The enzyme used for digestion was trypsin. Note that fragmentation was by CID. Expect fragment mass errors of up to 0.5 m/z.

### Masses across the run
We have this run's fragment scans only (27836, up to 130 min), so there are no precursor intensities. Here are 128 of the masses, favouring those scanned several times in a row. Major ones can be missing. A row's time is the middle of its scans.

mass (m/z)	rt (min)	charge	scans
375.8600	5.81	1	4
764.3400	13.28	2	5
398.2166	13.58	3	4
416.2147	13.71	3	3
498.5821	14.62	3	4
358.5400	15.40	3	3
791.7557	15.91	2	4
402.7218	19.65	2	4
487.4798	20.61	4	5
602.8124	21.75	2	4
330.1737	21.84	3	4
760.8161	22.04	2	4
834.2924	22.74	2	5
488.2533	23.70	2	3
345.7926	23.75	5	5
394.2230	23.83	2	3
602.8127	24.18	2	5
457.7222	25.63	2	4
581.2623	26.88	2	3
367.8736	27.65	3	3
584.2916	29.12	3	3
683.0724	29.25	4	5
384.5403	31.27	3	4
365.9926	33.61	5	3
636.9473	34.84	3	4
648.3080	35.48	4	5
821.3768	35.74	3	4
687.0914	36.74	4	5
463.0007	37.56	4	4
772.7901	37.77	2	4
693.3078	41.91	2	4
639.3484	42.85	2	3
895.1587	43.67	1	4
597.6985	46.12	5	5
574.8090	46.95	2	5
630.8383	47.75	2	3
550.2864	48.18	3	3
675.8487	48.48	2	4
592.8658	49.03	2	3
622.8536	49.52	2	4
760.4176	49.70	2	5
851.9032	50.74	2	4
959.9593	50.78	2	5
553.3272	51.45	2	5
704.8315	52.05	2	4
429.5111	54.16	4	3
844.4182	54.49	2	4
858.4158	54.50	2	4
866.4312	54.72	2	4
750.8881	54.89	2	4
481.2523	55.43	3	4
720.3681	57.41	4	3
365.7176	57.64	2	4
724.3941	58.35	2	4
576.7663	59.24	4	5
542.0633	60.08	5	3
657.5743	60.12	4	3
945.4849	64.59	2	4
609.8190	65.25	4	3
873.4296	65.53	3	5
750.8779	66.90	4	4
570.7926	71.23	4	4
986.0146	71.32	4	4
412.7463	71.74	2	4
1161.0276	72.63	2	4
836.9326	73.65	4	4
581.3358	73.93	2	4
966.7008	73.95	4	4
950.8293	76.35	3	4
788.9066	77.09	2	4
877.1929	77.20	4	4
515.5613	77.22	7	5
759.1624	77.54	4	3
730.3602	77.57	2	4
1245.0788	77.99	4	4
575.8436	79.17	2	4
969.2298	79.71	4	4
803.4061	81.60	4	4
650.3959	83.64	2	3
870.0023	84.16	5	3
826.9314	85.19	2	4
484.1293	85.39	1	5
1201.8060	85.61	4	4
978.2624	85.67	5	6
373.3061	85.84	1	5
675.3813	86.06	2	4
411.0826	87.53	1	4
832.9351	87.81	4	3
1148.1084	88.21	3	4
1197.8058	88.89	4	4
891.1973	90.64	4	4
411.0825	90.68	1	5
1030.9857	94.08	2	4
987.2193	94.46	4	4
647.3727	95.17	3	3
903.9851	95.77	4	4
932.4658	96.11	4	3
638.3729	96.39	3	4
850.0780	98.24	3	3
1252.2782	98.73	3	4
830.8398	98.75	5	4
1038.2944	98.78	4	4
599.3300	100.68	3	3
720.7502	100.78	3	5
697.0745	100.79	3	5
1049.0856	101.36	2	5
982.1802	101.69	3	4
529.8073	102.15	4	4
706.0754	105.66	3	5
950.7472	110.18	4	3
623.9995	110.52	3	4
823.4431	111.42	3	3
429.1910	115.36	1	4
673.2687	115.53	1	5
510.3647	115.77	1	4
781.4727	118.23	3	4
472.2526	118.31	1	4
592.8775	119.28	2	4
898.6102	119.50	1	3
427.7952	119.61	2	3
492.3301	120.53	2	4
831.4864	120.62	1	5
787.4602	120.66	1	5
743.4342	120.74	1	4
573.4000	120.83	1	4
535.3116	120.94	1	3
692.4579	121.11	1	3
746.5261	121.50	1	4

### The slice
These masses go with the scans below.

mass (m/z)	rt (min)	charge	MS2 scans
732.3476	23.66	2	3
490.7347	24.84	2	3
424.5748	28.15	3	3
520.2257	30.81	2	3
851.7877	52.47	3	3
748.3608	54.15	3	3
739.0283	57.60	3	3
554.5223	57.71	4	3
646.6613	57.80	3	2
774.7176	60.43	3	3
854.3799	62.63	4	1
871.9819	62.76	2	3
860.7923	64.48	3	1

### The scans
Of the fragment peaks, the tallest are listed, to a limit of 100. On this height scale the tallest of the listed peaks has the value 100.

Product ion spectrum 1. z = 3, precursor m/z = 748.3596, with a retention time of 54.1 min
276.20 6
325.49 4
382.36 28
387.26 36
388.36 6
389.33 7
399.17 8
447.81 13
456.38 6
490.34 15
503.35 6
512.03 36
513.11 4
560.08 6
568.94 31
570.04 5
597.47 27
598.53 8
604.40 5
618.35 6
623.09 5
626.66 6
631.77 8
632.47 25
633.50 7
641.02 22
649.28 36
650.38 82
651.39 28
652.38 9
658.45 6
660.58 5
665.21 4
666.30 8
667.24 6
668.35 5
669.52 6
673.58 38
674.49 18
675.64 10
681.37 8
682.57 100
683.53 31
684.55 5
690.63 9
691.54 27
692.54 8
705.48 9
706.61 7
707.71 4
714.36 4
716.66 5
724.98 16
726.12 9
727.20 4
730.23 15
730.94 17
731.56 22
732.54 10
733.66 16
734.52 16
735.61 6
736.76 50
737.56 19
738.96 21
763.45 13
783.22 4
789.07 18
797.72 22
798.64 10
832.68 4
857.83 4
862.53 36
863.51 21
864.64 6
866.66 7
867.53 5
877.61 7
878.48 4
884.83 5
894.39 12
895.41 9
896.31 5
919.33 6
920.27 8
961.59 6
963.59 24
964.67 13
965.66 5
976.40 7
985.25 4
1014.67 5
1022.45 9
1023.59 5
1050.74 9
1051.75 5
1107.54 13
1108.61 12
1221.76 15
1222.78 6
Annotated peaks: none
Candidate sequences: no peptide assigned

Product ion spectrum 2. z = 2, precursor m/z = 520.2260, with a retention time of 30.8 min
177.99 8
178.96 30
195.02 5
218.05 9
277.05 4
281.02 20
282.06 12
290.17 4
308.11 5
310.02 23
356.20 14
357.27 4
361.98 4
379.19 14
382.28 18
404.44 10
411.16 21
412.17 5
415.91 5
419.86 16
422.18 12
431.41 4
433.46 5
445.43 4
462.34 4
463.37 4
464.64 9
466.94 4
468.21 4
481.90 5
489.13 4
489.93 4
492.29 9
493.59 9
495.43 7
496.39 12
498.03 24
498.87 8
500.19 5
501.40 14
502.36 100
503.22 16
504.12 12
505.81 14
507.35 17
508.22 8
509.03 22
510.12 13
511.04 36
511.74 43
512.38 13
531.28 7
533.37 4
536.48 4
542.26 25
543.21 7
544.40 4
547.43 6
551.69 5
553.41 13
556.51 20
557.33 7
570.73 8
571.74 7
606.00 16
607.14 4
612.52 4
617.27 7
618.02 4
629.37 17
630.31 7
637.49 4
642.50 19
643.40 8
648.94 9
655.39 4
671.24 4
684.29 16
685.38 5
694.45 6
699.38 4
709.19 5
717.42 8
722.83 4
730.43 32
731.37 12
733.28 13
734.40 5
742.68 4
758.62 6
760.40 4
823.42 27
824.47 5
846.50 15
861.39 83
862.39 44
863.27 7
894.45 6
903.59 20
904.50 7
Annotated peaks: 178.96 y1, 310.02 y2, 356.20 b3, 357.27 b3+i, 411.16 y3, 412.17 y3+i, 498.03 y4, 498.87 y4+i, 511.04 precursor-H2O(2+), 542.26 b4, 543.21 b4+i, 629.37 b5, 630.31 b5+i, 684.29 y5, 685.38 y5+i, 730.43 b6, 731.37 b6+i, 861.39 b7, 862.39 b7+i
Candidate sequences:
- RAQWSTMC(+57.02), 95%

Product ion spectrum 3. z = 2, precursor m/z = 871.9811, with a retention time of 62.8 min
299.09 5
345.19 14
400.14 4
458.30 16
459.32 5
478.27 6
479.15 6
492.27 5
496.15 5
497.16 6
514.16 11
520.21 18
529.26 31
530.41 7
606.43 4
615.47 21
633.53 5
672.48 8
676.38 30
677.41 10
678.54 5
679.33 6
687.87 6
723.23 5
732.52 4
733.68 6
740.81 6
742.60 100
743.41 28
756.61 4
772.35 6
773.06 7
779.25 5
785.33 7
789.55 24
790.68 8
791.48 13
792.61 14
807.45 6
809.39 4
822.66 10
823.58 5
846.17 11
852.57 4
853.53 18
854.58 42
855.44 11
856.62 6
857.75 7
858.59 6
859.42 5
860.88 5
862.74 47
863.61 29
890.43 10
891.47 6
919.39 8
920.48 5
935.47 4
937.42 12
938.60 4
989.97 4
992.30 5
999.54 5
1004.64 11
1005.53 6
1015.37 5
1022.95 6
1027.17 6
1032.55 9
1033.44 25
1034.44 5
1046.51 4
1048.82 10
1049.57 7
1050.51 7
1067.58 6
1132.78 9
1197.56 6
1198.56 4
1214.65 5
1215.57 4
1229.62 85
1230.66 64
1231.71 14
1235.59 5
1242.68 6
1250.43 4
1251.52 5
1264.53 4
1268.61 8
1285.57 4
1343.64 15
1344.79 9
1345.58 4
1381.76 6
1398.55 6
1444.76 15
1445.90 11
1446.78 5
Annotated peaks: 299.09 b3, 345.19 y2, 400.14 b4, 458.30 y3, 459.32 y3+i, 496.15 b5-H2O, 497.16 b5-NH3, 514.16 b5, 529.26 y4, 530.41 y4+i, 615.47 y10(2+), 676.38 y5, 677.41 y5+i, 789.55 y6, 790.68 y6+i, 853.53 b8, 862.74 precursor-H2O(2+), 890.43 y7, 891.47 y7+i, 937.42 b9-NH3, 938.60 b9-NH3+i, 1004.64 y8, 1005.53 y8+i, 1067.58 b10, 1132.78 y9, 1197.56 b11-NH3, 1198.56 b11-NH3+i, 1214.65 b11, 1215.57 b11+i, 1229.62 y10, 1230.66 y10+i, 1268.61 b12-NH3, 1285.57 b12, 1343.64 y11, 1344.79 y11+i, 1381.76 b13-NH3, 1444.76 y12, 1445.90 y12+i
Candidate sequences:
- QAVTNPQNTLFAIK(+42.01)R, 99%

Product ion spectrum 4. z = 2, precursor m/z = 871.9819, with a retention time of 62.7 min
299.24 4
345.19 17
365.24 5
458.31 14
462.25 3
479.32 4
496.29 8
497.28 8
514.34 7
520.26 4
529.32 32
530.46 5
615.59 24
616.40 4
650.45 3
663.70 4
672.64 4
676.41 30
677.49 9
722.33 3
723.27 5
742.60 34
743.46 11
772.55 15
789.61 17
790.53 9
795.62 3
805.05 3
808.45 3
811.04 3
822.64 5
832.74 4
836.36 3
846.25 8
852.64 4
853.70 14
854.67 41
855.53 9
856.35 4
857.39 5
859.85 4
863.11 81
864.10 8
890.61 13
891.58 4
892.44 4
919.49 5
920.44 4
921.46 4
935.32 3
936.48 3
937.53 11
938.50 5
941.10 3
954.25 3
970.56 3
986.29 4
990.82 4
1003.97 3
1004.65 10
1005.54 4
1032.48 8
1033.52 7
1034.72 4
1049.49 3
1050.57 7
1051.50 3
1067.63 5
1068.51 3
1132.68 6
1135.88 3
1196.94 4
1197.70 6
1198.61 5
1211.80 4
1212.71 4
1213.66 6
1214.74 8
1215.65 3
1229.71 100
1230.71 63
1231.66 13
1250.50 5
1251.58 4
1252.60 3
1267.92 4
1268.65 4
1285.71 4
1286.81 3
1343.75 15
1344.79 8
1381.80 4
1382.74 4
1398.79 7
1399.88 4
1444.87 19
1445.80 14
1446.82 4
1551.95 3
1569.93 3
Same precursor as scan 3 and at about the same time. Shared peaks include that scan's y6, y7, y8, y9, y10, y10(2+), y11 and y12.
Annotated peaks: 299.24 b3, 345.19 y2, 458.31 y3, 496.29 b5-H2O, 497.28 b5-NH3, 514.34 b5, 529.32 y4, 530.46 y4+i, 615.59 y10(2+), 676.41 y5, 677.49 y5+i, 722.33 b7-NH3, 772.55 y13(2+) or y6-NH3, 789.61 y6, 790.53 y6+i, 836.36 b8-NH3, 863.11 precursor-H2O(2+), 890.61 y7, 891.58 y7+i, 936.48 b9-H2O, 937.53 b9-NH3, 938.50 b9-NH3+i, 1004.65 y8, 1005.54 y8+i, 1049.49 b10-H2O, 1050.57 b10-NH3, 1051.50 b10-NH3+i, 1067.63 b10, 1068.51 b10+i, 1132.68 y9, 1197.70 b11-NH3, 1198.61 b11-NH3+i, 1214.74 b11, 1215.65 b11+i, 1229.71 y10, 1230.71 y10+i, 1268.65 b12-NH3, 1285.71 b12, 1286.81 b12+i, 1343.75 y11, 1344.79 y11+i, 1381.80 b13-NH3, 1382.74 b13-NH3+i, 1398.79 b13, 1399.88 b13+i, 1444.87 y12, 1445.80 y12+i
Candidate sequences:
- QAVTNPQNTLFAIK(+42.01)R, 99%

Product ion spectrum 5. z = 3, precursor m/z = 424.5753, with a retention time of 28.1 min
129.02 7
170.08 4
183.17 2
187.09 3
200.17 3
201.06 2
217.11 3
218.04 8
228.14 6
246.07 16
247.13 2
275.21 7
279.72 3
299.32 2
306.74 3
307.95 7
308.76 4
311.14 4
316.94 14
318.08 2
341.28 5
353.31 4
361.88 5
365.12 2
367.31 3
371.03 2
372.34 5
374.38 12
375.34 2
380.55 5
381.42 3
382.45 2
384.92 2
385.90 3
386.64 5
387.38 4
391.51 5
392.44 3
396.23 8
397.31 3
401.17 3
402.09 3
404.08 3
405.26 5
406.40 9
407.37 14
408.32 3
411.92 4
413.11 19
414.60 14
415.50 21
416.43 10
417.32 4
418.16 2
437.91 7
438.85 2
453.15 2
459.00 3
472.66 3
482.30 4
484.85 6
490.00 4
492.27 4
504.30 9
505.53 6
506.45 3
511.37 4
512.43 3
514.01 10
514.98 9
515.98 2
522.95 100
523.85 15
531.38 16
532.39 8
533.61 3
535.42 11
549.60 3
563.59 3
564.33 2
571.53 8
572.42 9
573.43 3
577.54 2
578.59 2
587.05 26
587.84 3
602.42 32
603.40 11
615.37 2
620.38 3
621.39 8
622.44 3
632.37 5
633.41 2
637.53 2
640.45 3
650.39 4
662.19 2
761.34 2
Annotated peaks: 228.14 b2, 316.94 y5(2+), 341.28 y3, 504.30 y4, 511.37 b5, 514.01 y9-H2O(2+), 522.95 y9(2+), 587.05 y10(2+), 632.37 y5, 633.41 y5+i, 640.45 b6, 761.34 y6
Candidate sequences:
- VKGILEQYGHK, 99%

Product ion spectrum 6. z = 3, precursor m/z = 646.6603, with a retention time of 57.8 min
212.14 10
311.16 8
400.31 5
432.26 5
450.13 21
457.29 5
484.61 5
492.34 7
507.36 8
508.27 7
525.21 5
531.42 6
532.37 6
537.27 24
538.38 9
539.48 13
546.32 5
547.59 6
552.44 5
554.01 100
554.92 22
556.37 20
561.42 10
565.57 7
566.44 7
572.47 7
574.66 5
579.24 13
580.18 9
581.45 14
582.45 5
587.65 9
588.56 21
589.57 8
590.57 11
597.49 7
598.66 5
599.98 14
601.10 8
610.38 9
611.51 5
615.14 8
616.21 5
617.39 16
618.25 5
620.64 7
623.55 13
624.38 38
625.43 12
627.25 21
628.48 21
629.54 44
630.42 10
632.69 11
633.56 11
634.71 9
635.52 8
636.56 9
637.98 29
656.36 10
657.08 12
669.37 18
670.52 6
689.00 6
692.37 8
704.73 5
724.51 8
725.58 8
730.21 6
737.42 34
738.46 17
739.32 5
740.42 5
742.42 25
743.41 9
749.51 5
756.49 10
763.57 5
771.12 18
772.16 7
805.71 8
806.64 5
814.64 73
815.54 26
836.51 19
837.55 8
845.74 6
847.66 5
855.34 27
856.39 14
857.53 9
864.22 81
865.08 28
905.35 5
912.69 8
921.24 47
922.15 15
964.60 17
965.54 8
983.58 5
Annotated peaks: 212.14 b2, 311.16 b3, 492.34 y8(2+), 556.37 y9(2+), 579.24 y5, 599.98 y10(2+), 627.25 b6, 656.36 y11(2+), 742.42 y6, 743.41 y6+i, 771.12 y13(2+), 814.64 y14(2+), 855.34 y7, 856.39 y7+i, 864.22 y15(2+), 921.24 y16(2+), 983.58 y8
Candidate sequences:
- PNVSNDLSQKLYATMEK, 99%

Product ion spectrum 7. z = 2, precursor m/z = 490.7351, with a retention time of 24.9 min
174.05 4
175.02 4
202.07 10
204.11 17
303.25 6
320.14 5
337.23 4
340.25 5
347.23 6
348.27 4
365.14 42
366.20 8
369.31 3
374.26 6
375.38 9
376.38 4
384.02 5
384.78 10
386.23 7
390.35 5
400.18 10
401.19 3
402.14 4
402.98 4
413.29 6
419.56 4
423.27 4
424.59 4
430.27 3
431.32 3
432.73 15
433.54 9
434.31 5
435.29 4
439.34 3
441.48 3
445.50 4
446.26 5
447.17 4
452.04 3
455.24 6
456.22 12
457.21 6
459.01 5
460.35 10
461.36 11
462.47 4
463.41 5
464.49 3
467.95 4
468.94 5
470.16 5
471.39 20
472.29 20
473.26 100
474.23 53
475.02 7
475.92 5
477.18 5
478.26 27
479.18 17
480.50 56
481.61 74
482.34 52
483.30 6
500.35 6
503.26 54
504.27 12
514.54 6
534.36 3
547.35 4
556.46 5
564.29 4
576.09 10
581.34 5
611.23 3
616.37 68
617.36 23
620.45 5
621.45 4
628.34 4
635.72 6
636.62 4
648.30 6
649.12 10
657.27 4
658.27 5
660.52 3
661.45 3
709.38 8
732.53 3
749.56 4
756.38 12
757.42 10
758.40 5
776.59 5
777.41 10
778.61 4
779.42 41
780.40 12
Annotated peaks: 202.07 b2, 303.25 y2, 337.23 a3, 347.23 b3-H2O, 365.14 b3, 366.20 b3+i, 400.18 y3, 401.19 y3+i, 478.26 b4, 481.61 precursor-H2O(2+), 503.26 y4, 504.27 y4+i, 581.34 b5, 616.37 y5, 617.36 y5+i, 779.42 y6, 780.40 y6+i
Candidate sequences:
- NSYICPQR, 99%

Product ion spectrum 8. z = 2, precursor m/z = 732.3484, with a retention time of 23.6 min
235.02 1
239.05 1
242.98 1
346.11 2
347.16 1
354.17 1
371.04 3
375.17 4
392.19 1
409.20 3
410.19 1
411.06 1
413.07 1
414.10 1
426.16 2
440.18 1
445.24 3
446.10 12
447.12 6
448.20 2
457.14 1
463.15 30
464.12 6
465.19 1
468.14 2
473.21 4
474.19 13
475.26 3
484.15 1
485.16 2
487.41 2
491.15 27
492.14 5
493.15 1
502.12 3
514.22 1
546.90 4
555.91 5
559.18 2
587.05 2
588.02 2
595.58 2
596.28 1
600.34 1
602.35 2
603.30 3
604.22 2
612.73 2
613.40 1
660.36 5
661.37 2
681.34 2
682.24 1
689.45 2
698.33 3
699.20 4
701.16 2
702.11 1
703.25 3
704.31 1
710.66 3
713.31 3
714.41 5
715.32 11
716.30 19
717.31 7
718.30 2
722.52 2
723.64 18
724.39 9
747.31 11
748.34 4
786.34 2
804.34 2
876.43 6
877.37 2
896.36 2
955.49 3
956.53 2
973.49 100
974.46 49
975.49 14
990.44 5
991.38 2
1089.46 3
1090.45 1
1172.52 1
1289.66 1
Annotated peaks: none
Candidate sequences: no peptide assigned

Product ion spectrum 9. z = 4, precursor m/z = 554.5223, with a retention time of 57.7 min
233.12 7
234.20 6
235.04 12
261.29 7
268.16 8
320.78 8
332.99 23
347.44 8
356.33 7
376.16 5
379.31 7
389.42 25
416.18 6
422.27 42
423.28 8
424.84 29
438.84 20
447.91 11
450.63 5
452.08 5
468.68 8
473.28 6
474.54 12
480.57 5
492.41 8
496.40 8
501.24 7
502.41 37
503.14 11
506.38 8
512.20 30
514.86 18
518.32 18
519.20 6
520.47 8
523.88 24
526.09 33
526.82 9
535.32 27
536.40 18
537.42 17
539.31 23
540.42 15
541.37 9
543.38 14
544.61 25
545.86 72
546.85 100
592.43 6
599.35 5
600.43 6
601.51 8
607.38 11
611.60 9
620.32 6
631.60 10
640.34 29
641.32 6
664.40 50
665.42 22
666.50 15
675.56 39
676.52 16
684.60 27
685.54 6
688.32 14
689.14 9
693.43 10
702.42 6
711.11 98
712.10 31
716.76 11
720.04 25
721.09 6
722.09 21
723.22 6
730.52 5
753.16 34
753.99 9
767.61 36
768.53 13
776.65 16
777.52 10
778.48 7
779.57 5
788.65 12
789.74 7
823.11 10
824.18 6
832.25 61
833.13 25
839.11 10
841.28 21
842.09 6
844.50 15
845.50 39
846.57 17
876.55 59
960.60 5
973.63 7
Annotated peaks: 268.16 b5(2+), 320.78 y5(2+), 356.33 y6(2+), 379.31 y3, 389.42 b7(2+), 422.27 b4, 423.28 b4+i, 424.84 b8(2+), 502.41 b13(3+), 518.32 b5-NH3 or y13(3+), 526.09 b14(3+), 535.32 b5, 539.31 y4, 620.32 y10(2+), 631.60 b11(2+), 640.34 y5, 641.32 y5+i, 664.40 b6, 665.42 b6+i, 684.60 y11(2+), 688.32 b12(2+), 720.04 y12(2+), 753.16 b13(2+), 776.65 y13(2+), 788.65 b14(2+), 839.11 b15(2+)
Candidate sequences:
- HGNILEIAQRENEATC(+57.02)FGR, 99%

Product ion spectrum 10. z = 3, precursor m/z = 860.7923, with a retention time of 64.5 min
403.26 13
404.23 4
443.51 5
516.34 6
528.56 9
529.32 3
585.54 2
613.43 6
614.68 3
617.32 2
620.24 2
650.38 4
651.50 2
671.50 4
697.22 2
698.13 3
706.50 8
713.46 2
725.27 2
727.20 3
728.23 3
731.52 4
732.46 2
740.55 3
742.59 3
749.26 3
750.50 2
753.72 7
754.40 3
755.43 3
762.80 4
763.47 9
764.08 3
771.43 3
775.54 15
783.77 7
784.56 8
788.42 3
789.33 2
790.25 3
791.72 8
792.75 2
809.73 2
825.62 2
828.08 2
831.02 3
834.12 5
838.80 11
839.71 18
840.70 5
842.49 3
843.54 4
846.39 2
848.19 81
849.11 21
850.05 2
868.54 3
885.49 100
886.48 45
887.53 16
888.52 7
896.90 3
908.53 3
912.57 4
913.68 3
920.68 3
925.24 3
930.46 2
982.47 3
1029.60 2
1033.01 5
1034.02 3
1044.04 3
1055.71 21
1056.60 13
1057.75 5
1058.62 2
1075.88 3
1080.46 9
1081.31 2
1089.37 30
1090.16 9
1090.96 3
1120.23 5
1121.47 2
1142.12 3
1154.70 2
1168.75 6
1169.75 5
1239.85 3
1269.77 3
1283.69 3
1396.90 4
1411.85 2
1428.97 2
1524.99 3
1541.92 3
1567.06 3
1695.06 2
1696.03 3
Annotated peaks: 403.26 y3, 404.23 y3+i, 516.34 y4, 617.32 y5, 731.52 y6, 732.46 y6+i, 771.43 y7-NH3, 784.56 b8, 788.42 y7, 791.72 y15(2+), 839.71 b17-H2O(2+), 848.19 b17(2+), 868.54 y8-NH3, 885.49 y8, 886.48 y8+i, 912.57 b9, 1055.71 y9, 1089.37 b22(2+), 1168.75 y10, 1239.85 y11, 1524.99 y14, 1696.03 b17
Candidate sequences:
- GLKAGDQ(+0.98)IQSGVDAAIK(+42.01)PGNTLPMR, 30%
- GLKAGDQIQSGVDAAIK(+42.01)PGNTLPMR as its M+1 isotope, 25%
- GLKAGDQIQSGVDAAIK(+42.01)PGN(+0.98)TLPMR, 20%
- GLKAGDQIQ(+0.98)SGVDAAIK(+42.01)PGNTLPMR, 15%

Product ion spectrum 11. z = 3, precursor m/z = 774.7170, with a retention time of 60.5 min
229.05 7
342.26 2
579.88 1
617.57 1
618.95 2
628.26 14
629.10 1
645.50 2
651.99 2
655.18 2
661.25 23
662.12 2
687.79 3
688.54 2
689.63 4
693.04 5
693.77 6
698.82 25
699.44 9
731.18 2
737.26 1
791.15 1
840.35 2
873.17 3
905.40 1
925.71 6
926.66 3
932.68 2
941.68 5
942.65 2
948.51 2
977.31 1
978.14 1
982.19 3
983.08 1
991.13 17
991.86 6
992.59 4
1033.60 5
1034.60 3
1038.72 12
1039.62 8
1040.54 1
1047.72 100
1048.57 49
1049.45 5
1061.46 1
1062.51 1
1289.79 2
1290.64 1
Annotated peaks: 229.05 y2, 342.26 y3, 628.26 b16(3+), 645.50 y11(2+), 661.25 b17(3+), 698.82 b18(3+), 731.18 b19(3+), 873.17 b15(2+), 941.68 b16(2+), 991.13 b17(2+), 1033.60 b9, 1034.60 b9+i, 1038.72 b18-H2O(2+), 1047.72 b18(2+)
Candidate sequences:
- EDNREFGGKPEDEQLHVLPL, 99%

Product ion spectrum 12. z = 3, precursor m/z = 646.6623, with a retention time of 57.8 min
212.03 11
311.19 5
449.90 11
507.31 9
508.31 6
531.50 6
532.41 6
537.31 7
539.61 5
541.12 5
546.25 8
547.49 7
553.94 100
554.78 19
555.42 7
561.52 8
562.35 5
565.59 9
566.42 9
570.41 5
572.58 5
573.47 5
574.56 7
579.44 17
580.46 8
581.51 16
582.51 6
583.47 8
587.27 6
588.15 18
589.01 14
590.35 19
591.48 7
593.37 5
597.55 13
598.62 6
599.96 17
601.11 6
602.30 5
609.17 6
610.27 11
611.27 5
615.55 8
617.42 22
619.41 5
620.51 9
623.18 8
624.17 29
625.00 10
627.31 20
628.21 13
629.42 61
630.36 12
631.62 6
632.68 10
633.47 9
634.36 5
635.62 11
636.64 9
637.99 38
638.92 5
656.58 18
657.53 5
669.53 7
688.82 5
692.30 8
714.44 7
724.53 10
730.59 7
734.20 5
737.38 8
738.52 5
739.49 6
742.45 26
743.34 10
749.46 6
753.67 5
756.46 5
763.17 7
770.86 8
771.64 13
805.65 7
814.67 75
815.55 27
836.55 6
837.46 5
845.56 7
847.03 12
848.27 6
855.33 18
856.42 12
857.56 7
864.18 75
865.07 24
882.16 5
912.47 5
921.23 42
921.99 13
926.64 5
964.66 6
Same precursor as scan 6 and at about the same time. The peaks in common include scan 6's y5, y6, y10(2+), y11(2+), y13(2+), y14(2+), y15(2+) and y16(2+).
Annotated peaks: 212.03 b2, 311.19 b3, 579.44 y5, 580.46 y5+i, 599.96 y10(2+), 610.27 b6-NH3, 611.27 b6-NH3+i, 627.31 b6, 656.58 y11(2+), 742.45 y6, 743.34 y6+i, 770.86 y13(2+), 814.67 y14(2+), 855.33 y7 or y15-H2O(2+), 864.18 y15(2+), 921.23 y16(2+)
Candidate sequences:
- PNVSNDLSQKLYATMEK, 99%

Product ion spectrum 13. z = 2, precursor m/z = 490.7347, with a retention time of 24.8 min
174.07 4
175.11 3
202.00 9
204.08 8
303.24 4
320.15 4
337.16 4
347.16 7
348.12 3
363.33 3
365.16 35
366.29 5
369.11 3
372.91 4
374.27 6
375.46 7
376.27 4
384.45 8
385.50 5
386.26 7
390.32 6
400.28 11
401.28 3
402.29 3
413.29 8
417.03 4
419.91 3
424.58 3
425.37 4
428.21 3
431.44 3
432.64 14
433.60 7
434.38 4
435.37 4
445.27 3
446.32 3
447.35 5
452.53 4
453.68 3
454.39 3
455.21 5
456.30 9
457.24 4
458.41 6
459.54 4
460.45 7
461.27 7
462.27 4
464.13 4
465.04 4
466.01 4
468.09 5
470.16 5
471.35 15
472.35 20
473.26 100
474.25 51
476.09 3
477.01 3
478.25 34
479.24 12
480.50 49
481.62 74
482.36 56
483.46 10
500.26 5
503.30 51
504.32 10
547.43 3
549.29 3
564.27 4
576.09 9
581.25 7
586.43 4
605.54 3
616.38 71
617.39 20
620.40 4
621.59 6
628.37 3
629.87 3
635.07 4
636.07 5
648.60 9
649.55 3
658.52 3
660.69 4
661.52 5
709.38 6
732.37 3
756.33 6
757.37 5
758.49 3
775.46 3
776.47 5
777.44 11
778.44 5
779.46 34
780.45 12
Same precursor as scan 7 and at about the same time. Shared peaks include scan 7's b3, b4, b5, y2, y3, y4, y5 and y6.
Annotated peaks: 202.00 b2, 303.24 y2, 337.16 a3, 347.16 b3-H2O, 365.16 b3, 366.29 b3+i, 400.28 y3, 401.28 y3+i, 461.27 b4-NH3, 478.25 b4, 479.24 b4+i, 481.62 precursor-H2O(2+), 503.30 y4, 504.32 y4+i, 564.27 b5-NH3, 581.25 b5, 616.38 y5, 617.39 y5+i, 779.46 y6, 780.45 y6+i
Candidate sequences:
- NSYICPQR, 99%

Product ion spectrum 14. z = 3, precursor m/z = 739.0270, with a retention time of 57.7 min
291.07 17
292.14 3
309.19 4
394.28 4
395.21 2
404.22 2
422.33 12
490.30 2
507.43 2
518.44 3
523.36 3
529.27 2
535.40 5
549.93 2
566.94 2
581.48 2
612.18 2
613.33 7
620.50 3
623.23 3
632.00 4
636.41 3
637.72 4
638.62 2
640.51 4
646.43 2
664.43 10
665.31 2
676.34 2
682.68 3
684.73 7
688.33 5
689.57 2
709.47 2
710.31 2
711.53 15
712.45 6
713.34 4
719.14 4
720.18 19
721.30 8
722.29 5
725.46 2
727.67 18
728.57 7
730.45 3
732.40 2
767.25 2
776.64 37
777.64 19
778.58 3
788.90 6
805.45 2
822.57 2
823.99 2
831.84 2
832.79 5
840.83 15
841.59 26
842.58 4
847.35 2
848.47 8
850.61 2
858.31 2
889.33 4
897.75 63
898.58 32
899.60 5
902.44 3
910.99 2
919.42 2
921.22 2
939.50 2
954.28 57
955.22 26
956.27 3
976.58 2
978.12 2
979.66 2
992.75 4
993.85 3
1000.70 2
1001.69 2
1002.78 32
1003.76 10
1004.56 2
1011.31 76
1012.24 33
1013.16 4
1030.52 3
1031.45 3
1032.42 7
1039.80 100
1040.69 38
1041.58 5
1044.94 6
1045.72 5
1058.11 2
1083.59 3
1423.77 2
Same neutral mass as scan 9, at another charge and at about the same time. Recurring here: scan 9's b4, b5, b6, y5, y10(2+), y12(2+) and y13(2+).
Annotated peaks: 291.07 b3-H2O, 309.19 b3, 422.33 b4, 535.40 b5, 566.94 b10(2+), 620.50 y10(2+), 640.51 y5, 664.43 b6, 665.31 b6+i, 711.53 y6, 712.45 y6+i, 720.18 y12(2+), 776.64 y13(2+), 840.83 y14(2+), 848.47 b8, 897.75 y15(2+), 954.28 y16(2+) or y8, 976.58 b9, 992.75 b17(2+), 1011.31 y17(2+), 1039.80 y18(2+), 1083.59 y9
Candidate sequences:
- HGNILEIAQRENEATC(+57.02)FGR, 99%

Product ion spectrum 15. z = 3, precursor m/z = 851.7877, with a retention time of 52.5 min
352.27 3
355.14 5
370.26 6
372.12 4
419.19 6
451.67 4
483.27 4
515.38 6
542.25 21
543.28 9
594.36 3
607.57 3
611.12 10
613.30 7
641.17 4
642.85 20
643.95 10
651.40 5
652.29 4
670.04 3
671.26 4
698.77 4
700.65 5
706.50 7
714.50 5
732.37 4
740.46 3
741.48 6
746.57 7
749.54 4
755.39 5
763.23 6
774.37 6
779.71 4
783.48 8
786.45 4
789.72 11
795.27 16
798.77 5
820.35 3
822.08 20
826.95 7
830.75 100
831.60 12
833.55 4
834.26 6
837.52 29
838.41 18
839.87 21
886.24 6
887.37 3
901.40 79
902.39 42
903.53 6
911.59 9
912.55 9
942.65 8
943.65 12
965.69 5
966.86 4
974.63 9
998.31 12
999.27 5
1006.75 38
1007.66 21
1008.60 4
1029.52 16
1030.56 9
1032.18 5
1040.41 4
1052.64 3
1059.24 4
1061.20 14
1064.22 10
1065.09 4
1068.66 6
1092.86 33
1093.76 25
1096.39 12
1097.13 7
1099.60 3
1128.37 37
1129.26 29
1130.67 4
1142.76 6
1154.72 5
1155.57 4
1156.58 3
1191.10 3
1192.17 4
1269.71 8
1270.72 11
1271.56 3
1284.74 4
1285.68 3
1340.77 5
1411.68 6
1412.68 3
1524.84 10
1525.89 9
Annotated peaks: 352.27 b4-H2O, 370.26 b4, 419.19 y3, 542.25 b6, 543.28 b6+i, 642.85 y12(2+), 783.48 b8, 786.45 y7-H2O, 795.27 y23(3+), 822.08 y16(2+), 901.40 y8, 902.39 y8+i, 911.59 b9, 942.65 y18(2+), 1006.75 y19(2+), 1029.52 y9, 1030.56 y9+i, 1064.22 y20(2+), 1092.86 y21(2+), 1128.37 y22(2+), 1154.72 b12, 1155.57 b12+i, 1192.17 y23(2+), 1269.71 b13, 1284.74 y12, 1285.68 y12+i, 1340.77 b14, 1411.68 b15, 1412.68 b15+i, 1524.84 b16, 1525.89 b16+i
Candidate sequences:
- GLKAGDQIQSGVDAAIKPGNTLPM(+15.99)R, 98%

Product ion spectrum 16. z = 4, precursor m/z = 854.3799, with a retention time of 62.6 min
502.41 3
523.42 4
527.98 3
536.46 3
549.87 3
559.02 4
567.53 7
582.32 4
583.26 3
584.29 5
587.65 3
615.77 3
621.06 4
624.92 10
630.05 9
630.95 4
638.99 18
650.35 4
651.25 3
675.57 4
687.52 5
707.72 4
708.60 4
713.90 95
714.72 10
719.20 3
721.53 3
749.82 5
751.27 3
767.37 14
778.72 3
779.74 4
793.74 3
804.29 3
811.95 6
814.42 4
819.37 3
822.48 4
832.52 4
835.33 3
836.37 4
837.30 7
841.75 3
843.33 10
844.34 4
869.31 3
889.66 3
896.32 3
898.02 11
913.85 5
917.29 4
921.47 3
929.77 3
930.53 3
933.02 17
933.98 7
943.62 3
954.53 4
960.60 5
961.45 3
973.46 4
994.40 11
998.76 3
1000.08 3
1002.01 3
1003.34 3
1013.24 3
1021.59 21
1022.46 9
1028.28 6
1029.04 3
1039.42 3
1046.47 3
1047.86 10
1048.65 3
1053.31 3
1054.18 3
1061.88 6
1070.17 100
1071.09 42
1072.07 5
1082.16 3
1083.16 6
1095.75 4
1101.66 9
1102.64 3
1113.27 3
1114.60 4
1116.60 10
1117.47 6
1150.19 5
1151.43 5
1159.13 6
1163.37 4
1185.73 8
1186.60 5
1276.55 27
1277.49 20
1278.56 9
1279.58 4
Annotated peaks: none
Candidate sequences: no peptide assigned

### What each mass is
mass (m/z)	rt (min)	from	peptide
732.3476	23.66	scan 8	unassigned
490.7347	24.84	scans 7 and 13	NSYICPQR
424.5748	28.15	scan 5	VKGILEQYGHK
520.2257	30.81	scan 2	RAQWSTMC(+57.02)
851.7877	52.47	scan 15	GLKAGDQIQSGVDAAIKPGNTLPM(+15.99)R
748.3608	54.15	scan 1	unassigned
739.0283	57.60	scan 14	HGNILEIAQRENEATC(+57.02)FGR
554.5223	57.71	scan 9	HGNILEIAQRENEATC(+57.02)FGR
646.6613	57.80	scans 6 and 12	PNVSNDLSQKLYATMEK
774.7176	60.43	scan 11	EDNREFGGKPEDEQLHVLPL
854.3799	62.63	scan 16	unassigned
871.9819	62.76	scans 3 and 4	QAVTNPQNTLFAIK(+42.01)R
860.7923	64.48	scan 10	GLKAGDQ(+0.98)IQSGVDAAIK(+42.01)PGNTLPMR (uncertain)